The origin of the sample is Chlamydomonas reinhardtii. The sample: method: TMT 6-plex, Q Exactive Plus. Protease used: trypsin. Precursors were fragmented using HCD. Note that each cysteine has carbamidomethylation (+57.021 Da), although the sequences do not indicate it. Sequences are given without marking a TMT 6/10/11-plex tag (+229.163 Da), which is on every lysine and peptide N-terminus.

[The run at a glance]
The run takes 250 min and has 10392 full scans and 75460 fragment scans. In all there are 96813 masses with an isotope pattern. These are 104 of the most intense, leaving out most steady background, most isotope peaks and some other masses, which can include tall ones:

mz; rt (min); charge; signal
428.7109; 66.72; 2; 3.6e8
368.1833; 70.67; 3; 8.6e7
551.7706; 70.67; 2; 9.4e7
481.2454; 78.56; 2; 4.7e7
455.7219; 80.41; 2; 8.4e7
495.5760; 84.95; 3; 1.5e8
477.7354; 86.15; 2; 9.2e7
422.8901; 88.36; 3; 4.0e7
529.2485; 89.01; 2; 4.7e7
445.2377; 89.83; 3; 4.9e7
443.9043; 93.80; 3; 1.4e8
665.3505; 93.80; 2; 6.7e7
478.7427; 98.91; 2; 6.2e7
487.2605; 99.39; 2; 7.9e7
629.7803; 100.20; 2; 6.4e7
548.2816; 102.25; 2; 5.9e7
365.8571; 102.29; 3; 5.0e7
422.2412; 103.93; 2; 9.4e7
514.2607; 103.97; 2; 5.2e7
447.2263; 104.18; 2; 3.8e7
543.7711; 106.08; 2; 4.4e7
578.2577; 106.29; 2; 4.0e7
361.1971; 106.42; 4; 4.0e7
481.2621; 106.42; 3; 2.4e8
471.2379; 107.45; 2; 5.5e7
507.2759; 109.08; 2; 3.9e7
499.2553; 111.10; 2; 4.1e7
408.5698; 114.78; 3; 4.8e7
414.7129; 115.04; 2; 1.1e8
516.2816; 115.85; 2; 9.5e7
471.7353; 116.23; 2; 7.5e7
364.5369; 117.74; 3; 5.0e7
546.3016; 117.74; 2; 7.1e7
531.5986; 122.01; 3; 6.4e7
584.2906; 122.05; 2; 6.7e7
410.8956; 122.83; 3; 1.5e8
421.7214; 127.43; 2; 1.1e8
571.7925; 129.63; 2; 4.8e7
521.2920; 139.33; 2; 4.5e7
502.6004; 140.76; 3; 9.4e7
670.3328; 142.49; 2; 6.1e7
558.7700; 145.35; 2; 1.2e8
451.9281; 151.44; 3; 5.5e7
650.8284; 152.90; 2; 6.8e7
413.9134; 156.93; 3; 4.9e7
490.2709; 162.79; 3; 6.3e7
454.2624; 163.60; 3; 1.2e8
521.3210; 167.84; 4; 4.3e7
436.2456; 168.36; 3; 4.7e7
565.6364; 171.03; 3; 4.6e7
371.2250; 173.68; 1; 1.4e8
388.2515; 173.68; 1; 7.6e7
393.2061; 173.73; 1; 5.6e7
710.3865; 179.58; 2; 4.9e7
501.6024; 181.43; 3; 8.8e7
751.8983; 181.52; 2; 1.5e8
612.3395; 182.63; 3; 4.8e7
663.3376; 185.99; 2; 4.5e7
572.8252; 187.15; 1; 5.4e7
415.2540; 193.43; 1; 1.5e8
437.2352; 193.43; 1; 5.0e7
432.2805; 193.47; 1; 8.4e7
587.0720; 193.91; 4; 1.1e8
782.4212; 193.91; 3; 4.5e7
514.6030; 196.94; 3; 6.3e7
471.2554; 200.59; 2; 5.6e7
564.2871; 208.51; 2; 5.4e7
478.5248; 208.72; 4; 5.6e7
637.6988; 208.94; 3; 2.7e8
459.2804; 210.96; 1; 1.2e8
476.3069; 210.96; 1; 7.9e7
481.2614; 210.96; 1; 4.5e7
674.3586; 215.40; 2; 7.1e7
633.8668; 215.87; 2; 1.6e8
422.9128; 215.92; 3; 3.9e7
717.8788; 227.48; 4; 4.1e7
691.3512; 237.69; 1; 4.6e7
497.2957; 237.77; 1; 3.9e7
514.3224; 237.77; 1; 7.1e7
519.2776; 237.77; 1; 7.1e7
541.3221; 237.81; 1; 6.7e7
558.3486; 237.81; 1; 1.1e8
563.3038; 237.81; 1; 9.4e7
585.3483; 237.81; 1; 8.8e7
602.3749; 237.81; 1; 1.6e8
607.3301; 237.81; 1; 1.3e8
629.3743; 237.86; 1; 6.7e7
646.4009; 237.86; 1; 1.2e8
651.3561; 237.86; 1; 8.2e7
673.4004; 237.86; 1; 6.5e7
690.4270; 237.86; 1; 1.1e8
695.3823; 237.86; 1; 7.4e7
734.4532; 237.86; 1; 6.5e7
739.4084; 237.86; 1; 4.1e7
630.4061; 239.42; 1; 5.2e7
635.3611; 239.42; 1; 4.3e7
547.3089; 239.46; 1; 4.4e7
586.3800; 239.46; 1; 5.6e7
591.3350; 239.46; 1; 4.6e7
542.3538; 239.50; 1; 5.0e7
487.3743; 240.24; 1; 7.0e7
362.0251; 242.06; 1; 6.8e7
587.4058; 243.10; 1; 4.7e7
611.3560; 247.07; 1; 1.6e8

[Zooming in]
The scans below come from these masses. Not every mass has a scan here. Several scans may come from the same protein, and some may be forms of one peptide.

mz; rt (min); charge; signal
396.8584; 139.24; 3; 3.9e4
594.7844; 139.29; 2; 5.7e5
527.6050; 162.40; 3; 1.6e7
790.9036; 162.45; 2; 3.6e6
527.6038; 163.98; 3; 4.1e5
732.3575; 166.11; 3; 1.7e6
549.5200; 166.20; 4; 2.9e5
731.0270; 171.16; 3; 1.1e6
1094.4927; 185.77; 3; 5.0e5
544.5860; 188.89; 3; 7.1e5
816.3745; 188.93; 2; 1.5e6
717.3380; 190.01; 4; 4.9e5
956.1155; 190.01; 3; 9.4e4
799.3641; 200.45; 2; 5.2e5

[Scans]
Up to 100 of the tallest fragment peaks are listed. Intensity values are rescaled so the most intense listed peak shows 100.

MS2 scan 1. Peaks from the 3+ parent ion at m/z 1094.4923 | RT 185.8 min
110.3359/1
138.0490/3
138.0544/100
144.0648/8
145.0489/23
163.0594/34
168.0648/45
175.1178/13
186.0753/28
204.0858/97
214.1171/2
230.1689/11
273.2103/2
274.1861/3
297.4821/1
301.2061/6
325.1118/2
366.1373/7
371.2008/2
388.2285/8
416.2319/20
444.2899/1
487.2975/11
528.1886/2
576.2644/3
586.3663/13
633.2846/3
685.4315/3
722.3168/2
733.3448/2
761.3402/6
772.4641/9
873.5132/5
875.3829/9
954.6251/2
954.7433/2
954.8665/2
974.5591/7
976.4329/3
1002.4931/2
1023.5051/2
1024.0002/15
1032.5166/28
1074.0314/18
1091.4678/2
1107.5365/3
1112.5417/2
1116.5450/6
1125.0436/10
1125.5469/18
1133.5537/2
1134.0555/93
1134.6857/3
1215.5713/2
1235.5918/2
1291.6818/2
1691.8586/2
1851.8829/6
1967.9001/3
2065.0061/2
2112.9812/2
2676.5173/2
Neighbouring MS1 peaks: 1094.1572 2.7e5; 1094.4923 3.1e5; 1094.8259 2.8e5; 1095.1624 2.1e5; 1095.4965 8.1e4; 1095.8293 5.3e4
Interpreted peaks: {"175.1178": "y1 +R", "274.1861": "y2 +V", "388.2285": "y3 +N", "487.2975": "y4 +V", "586.3663": "y5 +V", "685.4315": "y6 +V", "772.4641": "y7 +S", "873.5132": "y8 +T", "974.5591": "y9 +T", "301.2061": "b1 +A", "416.2319": "b2 +D", "576.2644": "b3 +C", "633.2846": "b4 +G", "761.3402": "b5 +Q", "875.3829": "b6 +N", "976.4329": "b7 +T", "371.2008": "y3-17", "273.2103": "a1", "733.3448": "a5", "138.0544": "ox HexNAc fragment", "144.0648": "ox HexNAc fragment", "168.0648": "ox HexNAc-2H2O", "186.0753": "ox HexNAc-H2O", "204.0858": "ox HexNAc", "366.1373": "ox HexHexNAc", "528.1886": "ox Hex2HexNAc", "1032.5166": "Y0^2", "1134.0555": "Y1^2", "1235.5918": "Y2^2", "214.1171": "int VN", "230.1689": "intact tag"}
Matches:
#1 ADCGQNTN[+1216.4229]TTSVVVNVR isolated at M+1 90%

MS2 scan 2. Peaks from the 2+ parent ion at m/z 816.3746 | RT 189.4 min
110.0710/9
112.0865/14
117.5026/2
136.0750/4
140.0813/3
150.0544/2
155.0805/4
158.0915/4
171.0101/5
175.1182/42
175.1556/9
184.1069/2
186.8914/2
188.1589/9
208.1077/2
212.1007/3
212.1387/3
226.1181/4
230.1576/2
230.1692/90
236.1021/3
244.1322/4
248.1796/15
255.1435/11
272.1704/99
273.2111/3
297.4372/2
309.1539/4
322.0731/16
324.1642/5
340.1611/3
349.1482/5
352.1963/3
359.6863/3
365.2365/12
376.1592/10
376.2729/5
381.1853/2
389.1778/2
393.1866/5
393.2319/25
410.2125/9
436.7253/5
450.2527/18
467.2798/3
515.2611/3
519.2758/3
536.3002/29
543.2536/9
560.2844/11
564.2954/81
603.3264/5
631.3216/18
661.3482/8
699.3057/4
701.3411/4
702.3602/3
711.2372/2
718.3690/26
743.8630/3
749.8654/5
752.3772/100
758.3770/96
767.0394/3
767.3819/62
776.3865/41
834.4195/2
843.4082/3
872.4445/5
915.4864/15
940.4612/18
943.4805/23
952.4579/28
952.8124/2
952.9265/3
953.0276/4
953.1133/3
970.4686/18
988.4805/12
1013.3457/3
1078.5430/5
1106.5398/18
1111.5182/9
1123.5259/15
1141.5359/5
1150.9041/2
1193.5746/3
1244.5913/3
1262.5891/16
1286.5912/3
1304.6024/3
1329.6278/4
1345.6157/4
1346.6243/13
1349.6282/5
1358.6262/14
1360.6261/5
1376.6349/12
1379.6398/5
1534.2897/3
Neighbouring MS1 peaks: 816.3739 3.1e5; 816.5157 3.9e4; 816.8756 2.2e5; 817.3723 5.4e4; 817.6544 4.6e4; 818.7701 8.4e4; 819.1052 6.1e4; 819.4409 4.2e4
Interpreted peaks: {"175.1182": "y1 +R", "272.1704": "y2 +P", "393.2319": "b1 +Y", "450.2527": "b2 +G", "564.2954": "b3 +N", "661.3482": "b4 +P", "718.3690": "b5 +G", "872.4445": "b7 +PG", "943.4805": "b8 +A", "1106.5398": "b9 +Y", "1193.5746": "b10 +S", "158.0915": "y1-17", "255.1435": "y2-17", "970.4686": "y10-98", "1141.5359": "y12-98", "701.3411": "b5-17", "1262.5891": "b11-98", "365.2365": "a1", "536.3002": "a3", "915.4864": "a8", "1078.5430": "a9", "767.3819": "prec-98^2", "212.1007": "int GPG", "226.1181": "int PGA", "309.1539": "int PGPG", "389.1778": "int PGAY", "543.2536": "int PGPGAY", "112.0865": "immonium R-17", "136.0750": "immonium Y", "230.1692": "intact tag"}
Matches:
#1 YGNPGPGAYSS[+79.9663]PR 99%

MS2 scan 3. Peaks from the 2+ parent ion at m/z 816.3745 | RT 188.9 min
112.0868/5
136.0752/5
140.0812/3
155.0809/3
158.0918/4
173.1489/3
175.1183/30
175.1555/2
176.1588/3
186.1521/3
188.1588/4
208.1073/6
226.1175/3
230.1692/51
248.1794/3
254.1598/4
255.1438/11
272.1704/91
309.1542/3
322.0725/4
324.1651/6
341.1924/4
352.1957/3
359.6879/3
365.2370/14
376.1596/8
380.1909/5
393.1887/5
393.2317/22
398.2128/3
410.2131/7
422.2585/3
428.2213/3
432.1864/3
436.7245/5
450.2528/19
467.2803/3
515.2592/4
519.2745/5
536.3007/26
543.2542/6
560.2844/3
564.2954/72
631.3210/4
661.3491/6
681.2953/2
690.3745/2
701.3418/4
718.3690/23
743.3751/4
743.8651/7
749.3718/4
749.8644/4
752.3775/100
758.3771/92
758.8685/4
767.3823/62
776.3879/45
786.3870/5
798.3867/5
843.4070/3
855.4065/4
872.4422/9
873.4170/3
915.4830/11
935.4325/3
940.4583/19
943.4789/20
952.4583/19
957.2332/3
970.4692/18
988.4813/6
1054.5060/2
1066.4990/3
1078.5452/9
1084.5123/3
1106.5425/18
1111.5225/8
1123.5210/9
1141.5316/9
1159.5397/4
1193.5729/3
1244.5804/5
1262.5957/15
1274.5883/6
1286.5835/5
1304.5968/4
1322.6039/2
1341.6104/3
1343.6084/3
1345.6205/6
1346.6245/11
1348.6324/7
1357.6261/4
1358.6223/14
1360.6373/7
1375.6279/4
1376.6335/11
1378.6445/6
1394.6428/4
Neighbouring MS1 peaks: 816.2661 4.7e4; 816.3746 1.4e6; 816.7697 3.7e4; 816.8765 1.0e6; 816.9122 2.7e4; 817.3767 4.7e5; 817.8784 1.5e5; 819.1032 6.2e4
Same precursor as scan 2. Recurring here: that scan's b4, b5, b7, b8, b9, b10, y1 and y2.
Interpreted peaks: {"175.1183": "y1 +R", "272.1704": "y2 +P", "393.2317": "b1 +Y", "450.2528": "b2 +G", "564.2954": "b3 +N", "661.3491": "b4 +P", "718.3690": "b5 +G", "872.4422": "b7 +PG", "943.4789": "b8 +A", "1106.5425": "b9 +Y", "1193.5729": "b10 +S", "158.0918": "y1-17", "254.1598": "y2-18", "255.1438": "y2-17", "341.1924": "y3-98", "428.2213": "y4-98", "873.4170": "y9-98", "970.4692": "y10-98", "1084.5123": "y11-98", "1141.5316": "y12-98", "701.3418": "b5-17", "1262.5957": "b11-98", "365.2370": "a1", "422.2585": "a2", "536.3007": "a3", "690.3745": "a5", "915.4830": "a8", "1078.5452": "a9", "767.3823": "prec-98^2", "155.0809": "int PG", "226.1175": "int PGA", "309.1542": "int PGPG", "380.1909": "int PGPGA", "543.2542": "int PGPGAY", "112.0868": "immonium R-17", "136.0752": "immonium Y", "230.1692": "intact tag"}
Matches:
#1 YGNPGPGAYSS[+79.9663]PR 99%

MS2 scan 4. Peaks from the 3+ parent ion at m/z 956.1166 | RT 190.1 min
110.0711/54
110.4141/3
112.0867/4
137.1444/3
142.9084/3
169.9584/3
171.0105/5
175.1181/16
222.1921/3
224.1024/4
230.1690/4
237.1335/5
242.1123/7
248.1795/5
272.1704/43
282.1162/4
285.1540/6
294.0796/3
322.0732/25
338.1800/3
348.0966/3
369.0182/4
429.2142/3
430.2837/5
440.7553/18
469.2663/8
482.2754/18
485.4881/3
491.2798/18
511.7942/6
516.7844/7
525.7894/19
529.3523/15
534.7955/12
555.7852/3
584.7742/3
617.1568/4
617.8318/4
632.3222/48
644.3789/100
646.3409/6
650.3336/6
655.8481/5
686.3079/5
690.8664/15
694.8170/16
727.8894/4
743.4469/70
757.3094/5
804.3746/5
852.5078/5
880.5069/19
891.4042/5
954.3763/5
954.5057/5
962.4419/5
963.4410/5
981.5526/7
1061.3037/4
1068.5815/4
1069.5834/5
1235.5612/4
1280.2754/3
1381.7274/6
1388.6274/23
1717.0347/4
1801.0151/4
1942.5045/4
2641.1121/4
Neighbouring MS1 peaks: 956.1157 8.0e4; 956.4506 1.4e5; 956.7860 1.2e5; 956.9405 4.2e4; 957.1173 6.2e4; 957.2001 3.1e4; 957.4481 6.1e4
Interpreted peaks: {"175.1181": "y1 +R", "272.1704": "y2 +P", "430.2837": "b2 +SL", "529.3523": "b3 +V", "644.3789": "b4 +D", "743.4469": "b5 +V", "880.5069": "b6 +H", "440.7553": "b6^2", "981.5526": "b7 +T", "491.2798": "b7^2", "1068.5815": "b8 +S", "534.7955": "b8^2", "690.8664": "b12^2", "632.3222": "y6-98", "804.3746": "y8-98", "891.4042": "y9-98", "962.4419": "y10-98", "1388.6274": "y16-98", "694.8170": "y16-98^2", "482.2754": "b7-18^2", "525.7894": "b8-18^2", "617.8318": "b10-18^2", "646.3409": "b11-18^2", "852.5078": "a6", "224.1024": "int PSG-18", "237.1335": "int VH", "242.1123": "int PSG", "338.1800": "int VHT", "110.0711": "immonium H", "112.0867": "immonium R-17", "230.1690": "intact tag", "963.4410": "y10-98+i", "1069.5834": "b8+i"}
Matches:
#1 SLVDVHTSPSGAPGSGGAASGDGPHS[+79.9663]PR 98%

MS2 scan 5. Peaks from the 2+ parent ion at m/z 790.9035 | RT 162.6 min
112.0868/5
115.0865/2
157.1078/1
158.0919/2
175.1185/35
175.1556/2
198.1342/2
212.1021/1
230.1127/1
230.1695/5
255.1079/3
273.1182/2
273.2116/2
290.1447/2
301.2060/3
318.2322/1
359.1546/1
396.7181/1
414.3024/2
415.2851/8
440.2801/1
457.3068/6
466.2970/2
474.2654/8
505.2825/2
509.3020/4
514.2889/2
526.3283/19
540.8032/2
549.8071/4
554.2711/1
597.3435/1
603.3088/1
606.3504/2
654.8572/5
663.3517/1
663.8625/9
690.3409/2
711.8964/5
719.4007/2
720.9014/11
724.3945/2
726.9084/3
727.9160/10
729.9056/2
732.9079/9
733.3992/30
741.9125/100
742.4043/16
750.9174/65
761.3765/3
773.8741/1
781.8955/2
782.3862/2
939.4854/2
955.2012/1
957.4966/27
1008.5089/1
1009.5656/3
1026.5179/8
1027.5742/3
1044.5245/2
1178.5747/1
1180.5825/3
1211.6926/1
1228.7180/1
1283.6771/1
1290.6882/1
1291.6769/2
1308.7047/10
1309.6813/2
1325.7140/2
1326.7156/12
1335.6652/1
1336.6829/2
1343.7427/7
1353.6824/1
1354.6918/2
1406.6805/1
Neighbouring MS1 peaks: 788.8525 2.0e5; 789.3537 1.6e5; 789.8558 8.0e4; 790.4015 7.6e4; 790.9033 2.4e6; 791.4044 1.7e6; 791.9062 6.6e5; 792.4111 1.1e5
Interpreted peaks: {"175.1185": "y1 +R", "290.1447": "y2 +D", "474.2654": "y4 +AL", "603.3088": "y5 +E", "690.3409": "y6 +S", "761.3765": "y7 +A", "957.4966": "y9 +PV", "301.2060": "b1 +A", "457.3068": "b2 +R", "554.2711": "b8^2", "1178.5747": "b9 +A", "1406.6805": "b11 +LD", "157.1078": "y1-18", "158.0919": "y1-17", "273.1182": "y2-17", "939.4854": "y9-18", "1026.5179": "y10-98", "440.2801": "b2-17", "526.3283": "b3-98", "1009.5656": "b8-98", "505.2825": "b8-98^2", "540.8032": "b9-98^2", "597.3435": "b10-98^2", "1308.7047": "b11-98", "654.8572": "b11-98^2", "273.2116": "a1", "741.9125": "prec-98^2", "781.8955": "prec-18^2", "782.3862": "prec-17^2", "359.1546": "int ASEA", "112.0868": "immonium R-17", "230.1695": "intact tag"}
Matches:
#1 ARS[+79.9663]PVASEALDR 99%

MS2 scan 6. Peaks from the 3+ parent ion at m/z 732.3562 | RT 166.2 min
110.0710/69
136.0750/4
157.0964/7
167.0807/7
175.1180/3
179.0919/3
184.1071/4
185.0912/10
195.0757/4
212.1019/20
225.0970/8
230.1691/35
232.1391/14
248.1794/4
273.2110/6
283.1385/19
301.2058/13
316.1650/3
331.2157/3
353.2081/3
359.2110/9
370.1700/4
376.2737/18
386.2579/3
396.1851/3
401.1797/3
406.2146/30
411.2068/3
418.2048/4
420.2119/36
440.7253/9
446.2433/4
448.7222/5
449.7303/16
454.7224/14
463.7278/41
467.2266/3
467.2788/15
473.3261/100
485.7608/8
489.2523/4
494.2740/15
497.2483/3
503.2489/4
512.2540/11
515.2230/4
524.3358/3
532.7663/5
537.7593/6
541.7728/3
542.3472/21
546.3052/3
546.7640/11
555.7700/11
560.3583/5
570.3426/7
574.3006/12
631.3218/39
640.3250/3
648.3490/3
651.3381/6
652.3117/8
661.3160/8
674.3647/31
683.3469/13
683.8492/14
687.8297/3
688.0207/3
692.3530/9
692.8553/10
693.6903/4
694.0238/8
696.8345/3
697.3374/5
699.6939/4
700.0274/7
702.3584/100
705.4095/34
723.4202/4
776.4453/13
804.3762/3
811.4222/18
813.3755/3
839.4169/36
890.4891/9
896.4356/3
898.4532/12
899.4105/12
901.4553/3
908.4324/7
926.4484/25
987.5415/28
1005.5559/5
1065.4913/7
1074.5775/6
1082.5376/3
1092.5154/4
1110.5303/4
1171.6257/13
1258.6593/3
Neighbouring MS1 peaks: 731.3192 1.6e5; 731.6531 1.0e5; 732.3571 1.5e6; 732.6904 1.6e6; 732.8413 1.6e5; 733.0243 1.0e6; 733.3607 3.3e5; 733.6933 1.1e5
Interpreted peaks: {"376.2737": "y1 +K", "473.3261": "y2 +P", "640.3250": "y3 +S[+79.9663]", "359.2110": "b1 +E", "446.2433": "b2 +S", "574.3006": "b3 +Q", "631.3218": "b4 +G", "702.3584": "b5 +A", "839.4169": "b6 +H", "420.2119": "b6^2", "926.4484": "b7 +S", "463.7278": "b7^2", "512.2540": "b8^2 +P", "1110.5303": "b9 +S", "555.7700": "b9^2", "661.3160": "b11^2 +PN", "696.8345": "b12^2 +A", "542.3472": "y3-98", "705.4095": "y4-98", "353.2081": "y4-98^2", "776.4453": "y5-98", "890.4891": "y6-98", "987.5415": "y7-98", "494.2740": "y7-98^2", "1074.5775": "y8-98", "1171.6257": "y9-98", "1258.6593": "y10-98", "411.2068": "b6-18^2", "908.4324": "b7-18", "454.7224": "b7-18^2", "503.2489": "b8-18^2", "1092.5154": "b9-18", "546.7640": "b9-18^2", "652.3117": "b11-18^2", "687.8297": "b12-18^2", "331.2157": "a1", "546.3052": "a3", "674.3647": "a5", "811.4222": "a6", "898.4532": "a7", "1082.5376": "a9", "699.6939": "prec-98^3", "157.0964": "int SP-28", "167.0807": "int SP-18", "184.1071": "int PN-28", "185.0912": "int SP", "212.1019": "int PN", "225.0970": "int HS", "283.1385": "int PNA", "370.1700": "int SPNA", "396.1851": "int PSPN", "110.0710": "immonium H", "136.0750": "immonium Y", "230.1691": "intact tag", "700.0274": "prec-98^3+i"}
Matches:
#1 ESQGAHSPSPNAYS[+79.9663]PK 99%

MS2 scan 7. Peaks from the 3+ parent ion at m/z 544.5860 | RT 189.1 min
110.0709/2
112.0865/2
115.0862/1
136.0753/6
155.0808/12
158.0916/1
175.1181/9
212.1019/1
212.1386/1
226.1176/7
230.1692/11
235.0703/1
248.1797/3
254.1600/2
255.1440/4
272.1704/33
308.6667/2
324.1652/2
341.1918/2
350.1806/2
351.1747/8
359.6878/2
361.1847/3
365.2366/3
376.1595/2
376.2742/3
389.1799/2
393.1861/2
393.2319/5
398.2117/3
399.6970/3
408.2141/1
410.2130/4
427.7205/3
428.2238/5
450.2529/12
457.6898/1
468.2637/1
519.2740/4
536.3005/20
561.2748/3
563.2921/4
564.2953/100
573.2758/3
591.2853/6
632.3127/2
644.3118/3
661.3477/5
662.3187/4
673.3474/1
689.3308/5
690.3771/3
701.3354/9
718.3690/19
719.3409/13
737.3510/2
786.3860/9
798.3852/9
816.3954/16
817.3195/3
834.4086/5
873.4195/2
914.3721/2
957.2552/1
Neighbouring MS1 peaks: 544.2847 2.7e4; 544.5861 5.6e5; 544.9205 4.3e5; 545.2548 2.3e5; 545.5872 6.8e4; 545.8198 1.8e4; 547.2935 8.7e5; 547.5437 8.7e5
The same neutral mass as scan 2, in a different charge state and at about the same time. The peaks in common include scan 2's b1, b2, b3, b4, b5, y1 and y2.
Interpreted peaks: {"175.1181": "y1 +R", "272.1704": "y2 +P", "817.3195": "y7", "914.3721": "y8 +P", "457.6898": "y8^2", "393.2319": "b1 +Y", "450.2529": "b2 +G", "564.2953": "b3 +N", "661.3477": "b4 +P", "718.3690": "b5 +G", "158.0916": "y1-17", "254.1600": "y2-18", "255.1440": "y2-17", "341.1918": "y3-98", "428.2238": "y4-98", "591.2853": "y5-98", "662.3187": "y6-98", "719.3409": "y7-98", "816.3954": "y8-98", "873.4195": "y9-98", "701.3354": "b5-17", "365.2366": "a1", "536.3005": "a3", "690.3771": "a5", "155.0808": "int PG", "212.1019": "int NP", "226.1176": "int PGA", "389.1799": "int PGAY", "112.0865": "immonium R-17", "136.0753": "immonium Y", "230.1692": "intact tag"}
Matches:
#1 YGNPGPGAYSS[+79.9663]PR 95%

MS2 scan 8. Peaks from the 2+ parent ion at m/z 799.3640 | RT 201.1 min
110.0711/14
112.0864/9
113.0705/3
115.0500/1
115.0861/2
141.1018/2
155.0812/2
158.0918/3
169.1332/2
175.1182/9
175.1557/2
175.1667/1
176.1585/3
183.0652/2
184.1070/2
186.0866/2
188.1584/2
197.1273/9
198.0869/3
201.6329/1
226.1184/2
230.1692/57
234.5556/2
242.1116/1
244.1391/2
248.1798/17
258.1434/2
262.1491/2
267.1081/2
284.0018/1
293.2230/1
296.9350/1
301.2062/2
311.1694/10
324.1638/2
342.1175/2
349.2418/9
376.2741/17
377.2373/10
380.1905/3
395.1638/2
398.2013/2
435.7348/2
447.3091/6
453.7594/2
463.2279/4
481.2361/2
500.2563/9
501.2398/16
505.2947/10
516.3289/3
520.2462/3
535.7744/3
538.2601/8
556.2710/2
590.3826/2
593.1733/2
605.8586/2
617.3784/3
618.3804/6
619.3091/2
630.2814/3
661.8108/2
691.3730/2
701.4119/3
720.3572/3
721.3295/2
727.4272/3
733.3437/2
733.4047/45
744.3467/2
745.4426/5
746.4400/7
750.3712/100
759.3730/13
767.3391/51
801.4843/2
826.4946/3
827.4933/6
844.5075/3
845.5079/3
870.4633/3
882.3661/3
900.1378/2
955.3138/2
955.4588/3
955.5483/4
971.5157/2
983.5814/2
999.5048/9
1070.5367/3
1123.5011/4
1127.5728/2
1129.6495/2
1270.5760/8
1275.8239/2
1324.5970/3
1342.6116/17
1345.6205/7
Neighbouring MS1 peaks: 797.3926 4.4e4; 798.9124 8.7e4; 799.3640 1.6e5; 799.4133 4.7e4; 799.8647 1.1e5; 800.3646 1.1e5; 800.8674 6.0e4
Interpreted peaks: {"175.1182": "y1 +R", "342.1175": "y2 +S[+79.9663]", "377.2373": "b1 +F", "505.2947": "b2 +Q", "618.3804": "b3 +L", "733.4047": "b4 +D", "870.4633": "b5 +H", "435.7348": "b5^2", "999.5048": "b6 +E", "500.2563": "b6^2", "1070.5367": "b7 +A", "535.7744": "b7^2", "1127.5728": "b8 +G", "158.0918": "y1-17", "244.1391": "y2-98", "501.2398": "y5-98", "630.2814": "y6-98", "767.3391": "y7-98", "882.3661": "y8-98", "1123.5011": "y10-98", "349.2418": "a1", "590.3826": "a3", "971.5157": "a6", "750.3712": "prec-98^2", "267.1081": "int HE", "395.1638": "int HEAG", "110.0711": "immonium H", "112.0864": "immonium R-17", "230.1692": "intact tag"}
Matches:
#1 FQLDHEAGES[+79.9663]R 99%

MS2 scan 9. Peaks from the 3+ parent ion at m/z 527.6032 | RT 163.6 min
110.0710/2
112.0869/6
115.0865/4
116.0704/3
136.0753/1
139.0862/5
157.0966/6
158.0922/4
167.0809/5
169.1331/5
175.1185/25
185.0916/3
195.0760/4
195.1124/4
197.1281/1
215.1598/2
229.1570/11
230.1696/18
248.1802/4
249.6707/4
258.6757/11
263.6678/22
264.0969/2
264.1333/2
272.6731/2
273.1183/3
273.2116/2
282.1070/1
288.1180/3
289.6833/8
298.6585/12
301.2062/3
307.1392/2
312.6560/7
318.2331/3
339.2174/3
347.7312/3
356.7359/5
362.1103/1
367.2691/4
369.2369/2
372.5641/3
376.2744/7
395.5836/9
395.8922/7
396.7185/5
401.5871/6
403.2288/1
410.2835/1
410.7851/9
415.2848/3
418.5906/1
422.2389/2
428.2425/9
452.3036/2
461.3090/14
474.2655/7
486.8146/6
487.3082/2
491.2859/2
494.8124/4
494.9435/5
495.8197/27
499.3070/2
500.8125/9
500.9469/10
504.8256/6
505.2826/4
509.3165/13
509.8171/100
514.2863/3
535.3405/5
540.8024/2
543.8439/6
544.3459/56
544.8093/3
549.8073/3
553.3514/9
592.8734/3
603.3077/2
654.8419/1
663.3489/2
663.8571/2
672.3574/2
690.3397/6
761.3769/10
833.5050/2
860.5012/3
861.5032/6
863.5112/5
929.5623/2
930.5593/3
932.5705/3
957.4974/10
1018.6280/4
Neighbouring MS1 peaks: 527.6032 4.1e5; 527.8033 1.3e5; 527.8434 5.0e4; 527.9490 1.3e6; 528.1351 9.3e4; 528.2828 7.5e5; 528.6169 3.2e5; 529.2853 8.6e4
The same neutral mass as scan 5, at another charge. The peaks in common include that scan's b1, y1, y4, y5, y6, y7 and y9.
Interpreted peaks: {"175.1185": "y1 +R", "403.2288": "y3 +LD", "474.2655": "y4 +A", "603.3077": "y5 +E", "690.3397": "y6 +S", "761.3769": "y7 +A", "957.4974": "y9 +PV", "301.2062": "b1 +A", "229.1570": "b2^2 +R", "312.6560": "b3^2 +S[+79.9663]", "158.0922": "y1-17", "273.1183": "y2-17", "263.6678": "b3-98^2", "505.2826": "b8-98^2", "540.8024": "b9-98^2", "273.2116": "a1", "494.9435": "prec-98^3", "112.0869": "immonium R-17", "230.1696": "intact tag"}
Matches:
#1 ARS[+79.9663]PVASEALDR 99%

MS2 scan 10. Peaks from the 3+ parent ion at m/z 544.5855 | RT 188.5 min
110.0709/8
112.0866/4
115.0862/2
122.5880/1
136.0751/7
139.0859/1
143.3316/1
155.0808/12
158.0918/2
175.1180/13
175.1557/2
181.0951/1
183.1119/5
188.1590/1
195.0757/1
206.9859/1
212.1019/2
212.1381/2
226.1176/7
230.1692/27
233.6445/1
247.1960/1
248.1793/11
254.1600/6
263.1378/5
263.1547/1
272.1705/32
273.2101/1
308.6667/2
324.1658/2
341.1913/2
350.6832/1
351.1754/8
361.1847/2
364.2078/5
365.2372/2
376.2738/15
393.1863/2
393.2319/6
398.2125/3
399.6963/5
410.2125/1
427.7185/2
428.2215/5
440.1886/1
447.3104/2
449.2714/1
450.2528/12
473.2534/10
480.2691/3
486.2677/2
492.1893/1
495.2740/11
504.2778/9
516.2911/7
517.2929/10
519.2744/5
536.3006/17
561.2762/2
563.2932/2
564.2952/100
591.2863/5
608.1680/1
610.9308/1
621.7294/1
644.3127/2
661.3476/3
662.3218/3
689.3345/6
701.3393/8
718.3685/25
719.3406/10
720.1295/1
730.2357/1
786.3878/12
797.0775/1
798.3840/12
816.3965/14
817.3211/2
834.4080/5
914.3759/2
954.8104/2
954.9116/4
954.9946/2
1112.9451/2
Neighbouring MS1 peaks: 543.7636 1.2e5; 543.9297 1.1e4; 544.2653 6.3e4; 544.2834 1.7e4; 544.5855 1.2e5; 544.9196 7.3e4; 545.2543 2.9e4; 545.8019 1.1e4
Same neutral mass as scan 2, in a different charge state. Recurring here: that scan's b1, b2, b3, b4, b5, y1 and y2.
Interpreted peaks: {"175.1180": "y1 +R", "272.1705": "y2 +P", "817.3211": "y7", "914.3759": "y8 +P", "393.2319": "b1 +Y", "450.2528": "b2 +G", "564.2952": "b3 +N", "661.3476": "b4 +P", "718.3685": "b5 +G", "158.0918": "y1-17", "254.1600": "y2-18", "341.1913": "y3-98", "428.2215": "y4-98", "591.2863": "y5-98", "662.3218": "y6-98", "719.3406": "y7-98", "816.3965": "y8-98", "701.3393": "b5-17", "365.2372": "a1", "536.3006": "a3", "155.0808": "int PG", "212.1019": "int NP", "226.1176": "int PGA", "112.0866": "immonium R-17", "136.0751": "immonium Y", "230.1692": "intact tag"}
Matches:
#1 YGNPGPGAYSS[+79.9663]PR 95%
#2 YGNPGPGAYS[+79.9663]SPR 5%

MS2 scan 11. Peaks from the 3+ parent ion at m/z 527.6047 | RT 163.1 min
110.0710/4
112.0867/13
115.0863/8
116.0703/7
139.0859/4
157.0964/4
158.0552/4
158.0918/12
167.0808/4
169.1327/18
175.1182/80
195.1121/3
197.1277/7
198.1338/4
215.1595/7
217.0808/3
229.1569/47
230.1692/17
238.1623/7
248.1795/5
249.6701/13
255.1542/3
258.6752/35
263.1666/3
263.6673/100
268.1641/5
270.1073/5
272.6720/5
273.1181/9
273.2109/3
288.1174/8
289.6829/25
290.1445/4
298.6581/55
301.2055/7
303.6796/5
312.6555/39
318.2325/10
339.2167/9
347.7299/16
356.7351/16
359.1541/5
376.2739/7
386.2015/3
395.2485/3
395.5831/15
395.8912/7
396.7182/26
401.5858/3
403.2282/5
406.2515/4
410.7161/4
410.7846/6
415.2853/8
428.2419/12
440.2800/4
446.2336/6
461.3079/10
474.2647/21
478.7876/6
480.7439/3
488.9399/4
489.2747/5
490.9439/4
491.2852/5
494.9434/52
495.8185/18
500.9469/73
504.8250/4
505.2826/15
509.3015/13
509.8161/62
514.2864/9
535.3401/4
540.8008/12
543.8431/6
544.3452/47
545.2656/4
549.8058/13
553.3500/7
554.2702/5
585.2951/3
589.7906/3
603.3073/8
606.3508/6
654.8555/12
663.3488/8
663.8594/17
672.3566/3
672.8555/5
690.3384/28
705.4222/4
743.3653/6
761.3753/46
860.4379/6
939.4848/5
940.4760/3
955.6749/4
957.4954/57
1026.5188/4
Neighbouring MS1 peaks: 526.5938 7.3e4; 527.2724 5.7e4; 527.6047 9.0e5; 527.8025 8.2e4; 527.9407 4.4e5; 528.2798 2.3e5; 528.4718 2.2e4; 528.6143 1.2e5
Same neutral mass as scan 5, in a different charge state and at about the same time. The peaks in common include that scan's b8^2, y1, y2, y4, y5, y6, y7 and y9.
Interpreted peaks: {"175.1182": "y1 +R", "290.1445": "y2 +D", "403.2282": "y3 +L", "474.2647": "y4 +A", "603.3073": "y5 +E", "690.3384": "y6 +S", "761.3753": "y7 +A", "860.4379": "y8 +V", "957.4954": "y9 +P", "301.2055": "b1 +A", "229.1569": "b2^2 +R", "312.6555": "b3^2 +S[+79.9663]", "410.7161": "b5^2 +PV", "446.2336": "b6^2 +A", "554.2702": "b8^2 +SE", "589.7906": "b9^2 +A", "158.0918": "y1-17", "273.1181": "y2-17", "386.2015": "y3-17", "585.2951": "y5-18", "743.3653": "y7-18", "939.4848": "y9-18", "940.4760": "y9-17", "1026.5188": "y10-98", "440.2800": "b2-17", "263.6673": "b3-98^2", "480.7439": "b7-18^2", "505.2826": "b8-98^2", "545.2656": "b8-18^2", "540.8008": "b9-98^2", "654.8555": "b11-98^2", "273.2109": "a1", "494.9434": "prec-98^3", "169.1327": "int PV-28", "197.1277": "int PV", "217.0808": "int SE", "268.1641": "int PVA", "270.1073": "int ASE-18", "288.1174": "int ASE", "359.1541": "int ASEA", "112.0867": "immonium R-17", "230.1692": "intact tag"}
Matches:
#1 ARS[+79.9663]PVASEALDR 99%

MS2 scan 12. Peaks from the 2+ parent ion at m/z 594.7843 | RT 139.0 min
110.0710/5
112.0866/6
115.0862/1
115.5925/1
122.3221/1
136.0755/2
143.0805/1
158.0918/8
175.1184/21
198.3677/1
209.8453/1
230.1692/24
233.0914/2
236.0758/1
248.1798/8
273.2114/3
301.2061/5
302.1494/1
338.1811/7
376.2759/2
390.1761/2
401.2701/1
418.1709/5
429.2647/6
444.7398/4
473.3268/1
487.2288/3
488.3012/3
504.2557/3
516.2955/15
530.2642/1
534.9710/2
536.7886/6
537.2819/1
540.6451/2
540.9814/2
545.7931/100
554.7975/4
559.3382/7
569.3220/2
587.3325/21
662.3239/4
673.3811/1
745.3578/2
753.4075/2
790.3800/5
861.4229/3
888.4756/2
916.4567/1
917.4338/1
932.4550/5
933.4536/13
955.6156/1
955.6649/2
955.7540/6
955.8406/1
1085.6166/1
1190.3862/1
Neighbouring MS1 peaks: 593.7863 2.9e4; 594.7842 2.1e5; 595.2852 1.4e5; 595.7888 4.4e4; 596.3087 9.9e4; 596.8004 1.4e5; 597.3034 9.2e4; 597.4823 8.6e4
Interpreted peaks: {"175.1184": "y1 +R", "338.1811": "y2 +Y", "301.2061": "b1 +A", "429.2647": "b2 +Q", "516.2955": "b3 +S", "587.3325": "b4 +A", "158.0918": "y1-17", "504.2557": "y4-98", "662.3239": "y6-98", "790.3800": "y7-98", "569.3220": "b4-18", "753.4075": "b6-98", "273.2114": "a1", "401.2701": "a2", "488.3012": "a3", "559.3382": "a4", "545.7931": "prec-98^2", "112.0866": "immonium R-17", "136.0755": "immonium Y", "230.1692": "intact tag"}
Matches:
#1 AQSAPS[+79.9663]YR 99%

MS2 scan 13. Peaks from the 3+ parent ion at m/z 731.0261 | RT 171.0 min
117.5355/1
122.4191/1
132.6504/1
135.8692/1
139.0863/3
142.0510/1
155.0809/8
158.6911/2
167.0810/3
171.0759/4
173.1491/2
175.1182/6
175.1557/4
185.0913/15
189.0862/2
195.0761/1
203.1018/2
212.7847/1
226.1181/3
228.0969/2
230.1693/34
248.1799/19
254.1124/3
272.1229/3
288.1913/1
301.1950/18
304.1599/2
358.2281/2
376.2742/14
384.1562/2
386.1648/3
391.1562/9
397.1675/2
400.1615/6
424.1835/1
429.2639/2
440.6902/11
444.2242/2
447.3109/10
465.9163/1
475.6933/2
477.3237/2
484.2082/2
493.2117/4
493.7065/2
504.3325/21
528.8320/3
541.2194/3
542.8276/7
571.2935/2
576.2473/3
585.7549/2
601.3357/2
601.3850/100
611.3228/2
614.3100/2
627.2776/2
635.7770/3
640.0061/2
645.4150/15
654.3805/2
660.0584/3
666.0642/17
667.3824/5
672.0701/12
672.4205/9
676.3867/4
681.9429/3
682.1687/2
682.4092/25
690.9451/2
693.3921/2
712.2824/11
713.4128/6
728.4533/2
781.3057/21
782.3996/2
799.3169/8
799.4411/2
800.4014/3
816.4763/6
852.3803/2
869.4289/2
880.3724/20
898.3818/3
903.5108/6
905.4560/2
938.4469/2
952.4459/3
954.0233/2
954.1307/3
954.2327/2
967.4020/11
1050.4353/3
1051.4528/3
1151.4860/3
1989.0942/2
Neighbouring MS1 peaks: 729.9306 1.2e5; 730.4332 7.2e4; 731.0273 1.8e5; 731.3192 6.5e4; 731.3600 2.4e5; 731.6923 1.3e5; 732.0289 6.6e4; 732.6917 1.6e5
Interpreted peaks: {"376.2742": "y1 +K", "447.3109": "y2 +A", "504.3325": "y3 +G", "601.3850": "y4 +P", "301.1950": "y4^2", "672.4205": "y5 +A", "816.4763": "y7 +GS", "903.5108": "y8 +S", "397.1675": "b1 +S[+79.9663]", "541.2194": "b3 +SG", "712.2824": "b5 +GN", "799.3169": "b6 +S", "898.3818": "b7 +V", "799.4411": "y7-17", "614.3100": "b5-98", "781.3057": "b6-18", "800.4014": "b7-98", "880.3724": "b7-18", "967.4020": "b8-18", "155.0809": "int PG", "171.0759": "int ST-18", "185.0913": "int TT-18", "189.0862": "int ST", "203.1018": "int TT", "226.1181": "int APG", "230.1693": "intact tag"}
Matches:
#1 S[+79.9663]SGGNSVSTTTSGSAPGAK 80%
#2 SS[+79.9663]GGNSVSTTTSGSAPGAK 20%

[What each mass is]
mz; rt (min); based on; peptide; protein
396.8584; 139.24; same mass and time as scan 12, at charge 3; AQSAPS[+79.9663]YR; Uncharacterized protein (A8J6A9)
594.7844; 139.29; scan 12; AQSAPS[+79.9663]YR; Uncharacterized protein (A8J6A9)
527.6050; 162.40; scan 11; ARS[+79.9663]PVASEALDR; Uncharacterized protein (A8IFZ1)
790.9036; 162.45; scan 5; ARS[+79.9663]PVASEALDR; Uncharacterized protein (A8IFZ1)
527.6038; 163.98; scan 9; ARS[+79.9663]PVASEALDR; Uncharacterized protein (A8IFZ1)
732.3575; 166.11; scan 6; ESQGAHSPSPNAYS[+79.9663]PK; Uncharacterized protein (A8J6A9)
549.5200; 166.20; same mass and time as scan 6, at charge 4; ESQGAHSPSPNAYS[+79.9663]PK; Uncharacterized protein (A8J6A9)
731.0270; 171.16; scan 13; S[+79.9663]SGGNSVSTTTSGSAPGAK (site uncertain); EF-hand domain-containing protein (A0A2K3E723)
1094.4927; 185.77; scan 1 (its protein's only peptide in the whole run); ADCGQNTN[+1216.4229]TTSVVVNVR isolated at M+1; Uncharacterized protein (A8JFQ9) (rests on one peptide)
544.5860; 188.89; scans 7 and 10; YGNPGPGAYSS[+79.9663]PR; Uncharacterized protein (A8J6A9)
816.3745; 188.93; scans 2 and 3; YGNPGPGAYSS[+79.9663]PR; Uncharacterized protein (A8J6A9)
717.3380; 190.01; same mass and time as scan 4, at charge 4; SLVDVHTSPSGAPGSGGAASGDGPHS[+79.9663]PR; EF-hand domain-containing protein (A0A2K3E723)
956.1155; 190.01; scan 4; SLVDVHTSPSGAPGSGGAASGDGPHS[+79.9663]PR; EF-hand domain-containing protein (A0A2K3E723)
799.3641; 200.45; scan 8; FQLDHEAGES[+79.9663]R; Uncharacterized protein (A8J6A9)

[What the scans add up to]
- Scans 2, 3, 6, 7, 8, 10 and 12: 4 peptides of Uncharacterized protein (CHLRE_12g517050v5, A8J6A9). These scans cover residues 70-77, 82-92, 110-122 and 251-266 of its 310 residues.
- Scans 4 and 13: 2 peptides of EF-hand domain-containing protein (CHLRE_01g036150v5, A0A2K3E723). These scans cover residues 235-253 and 408-435 of its 854 residues.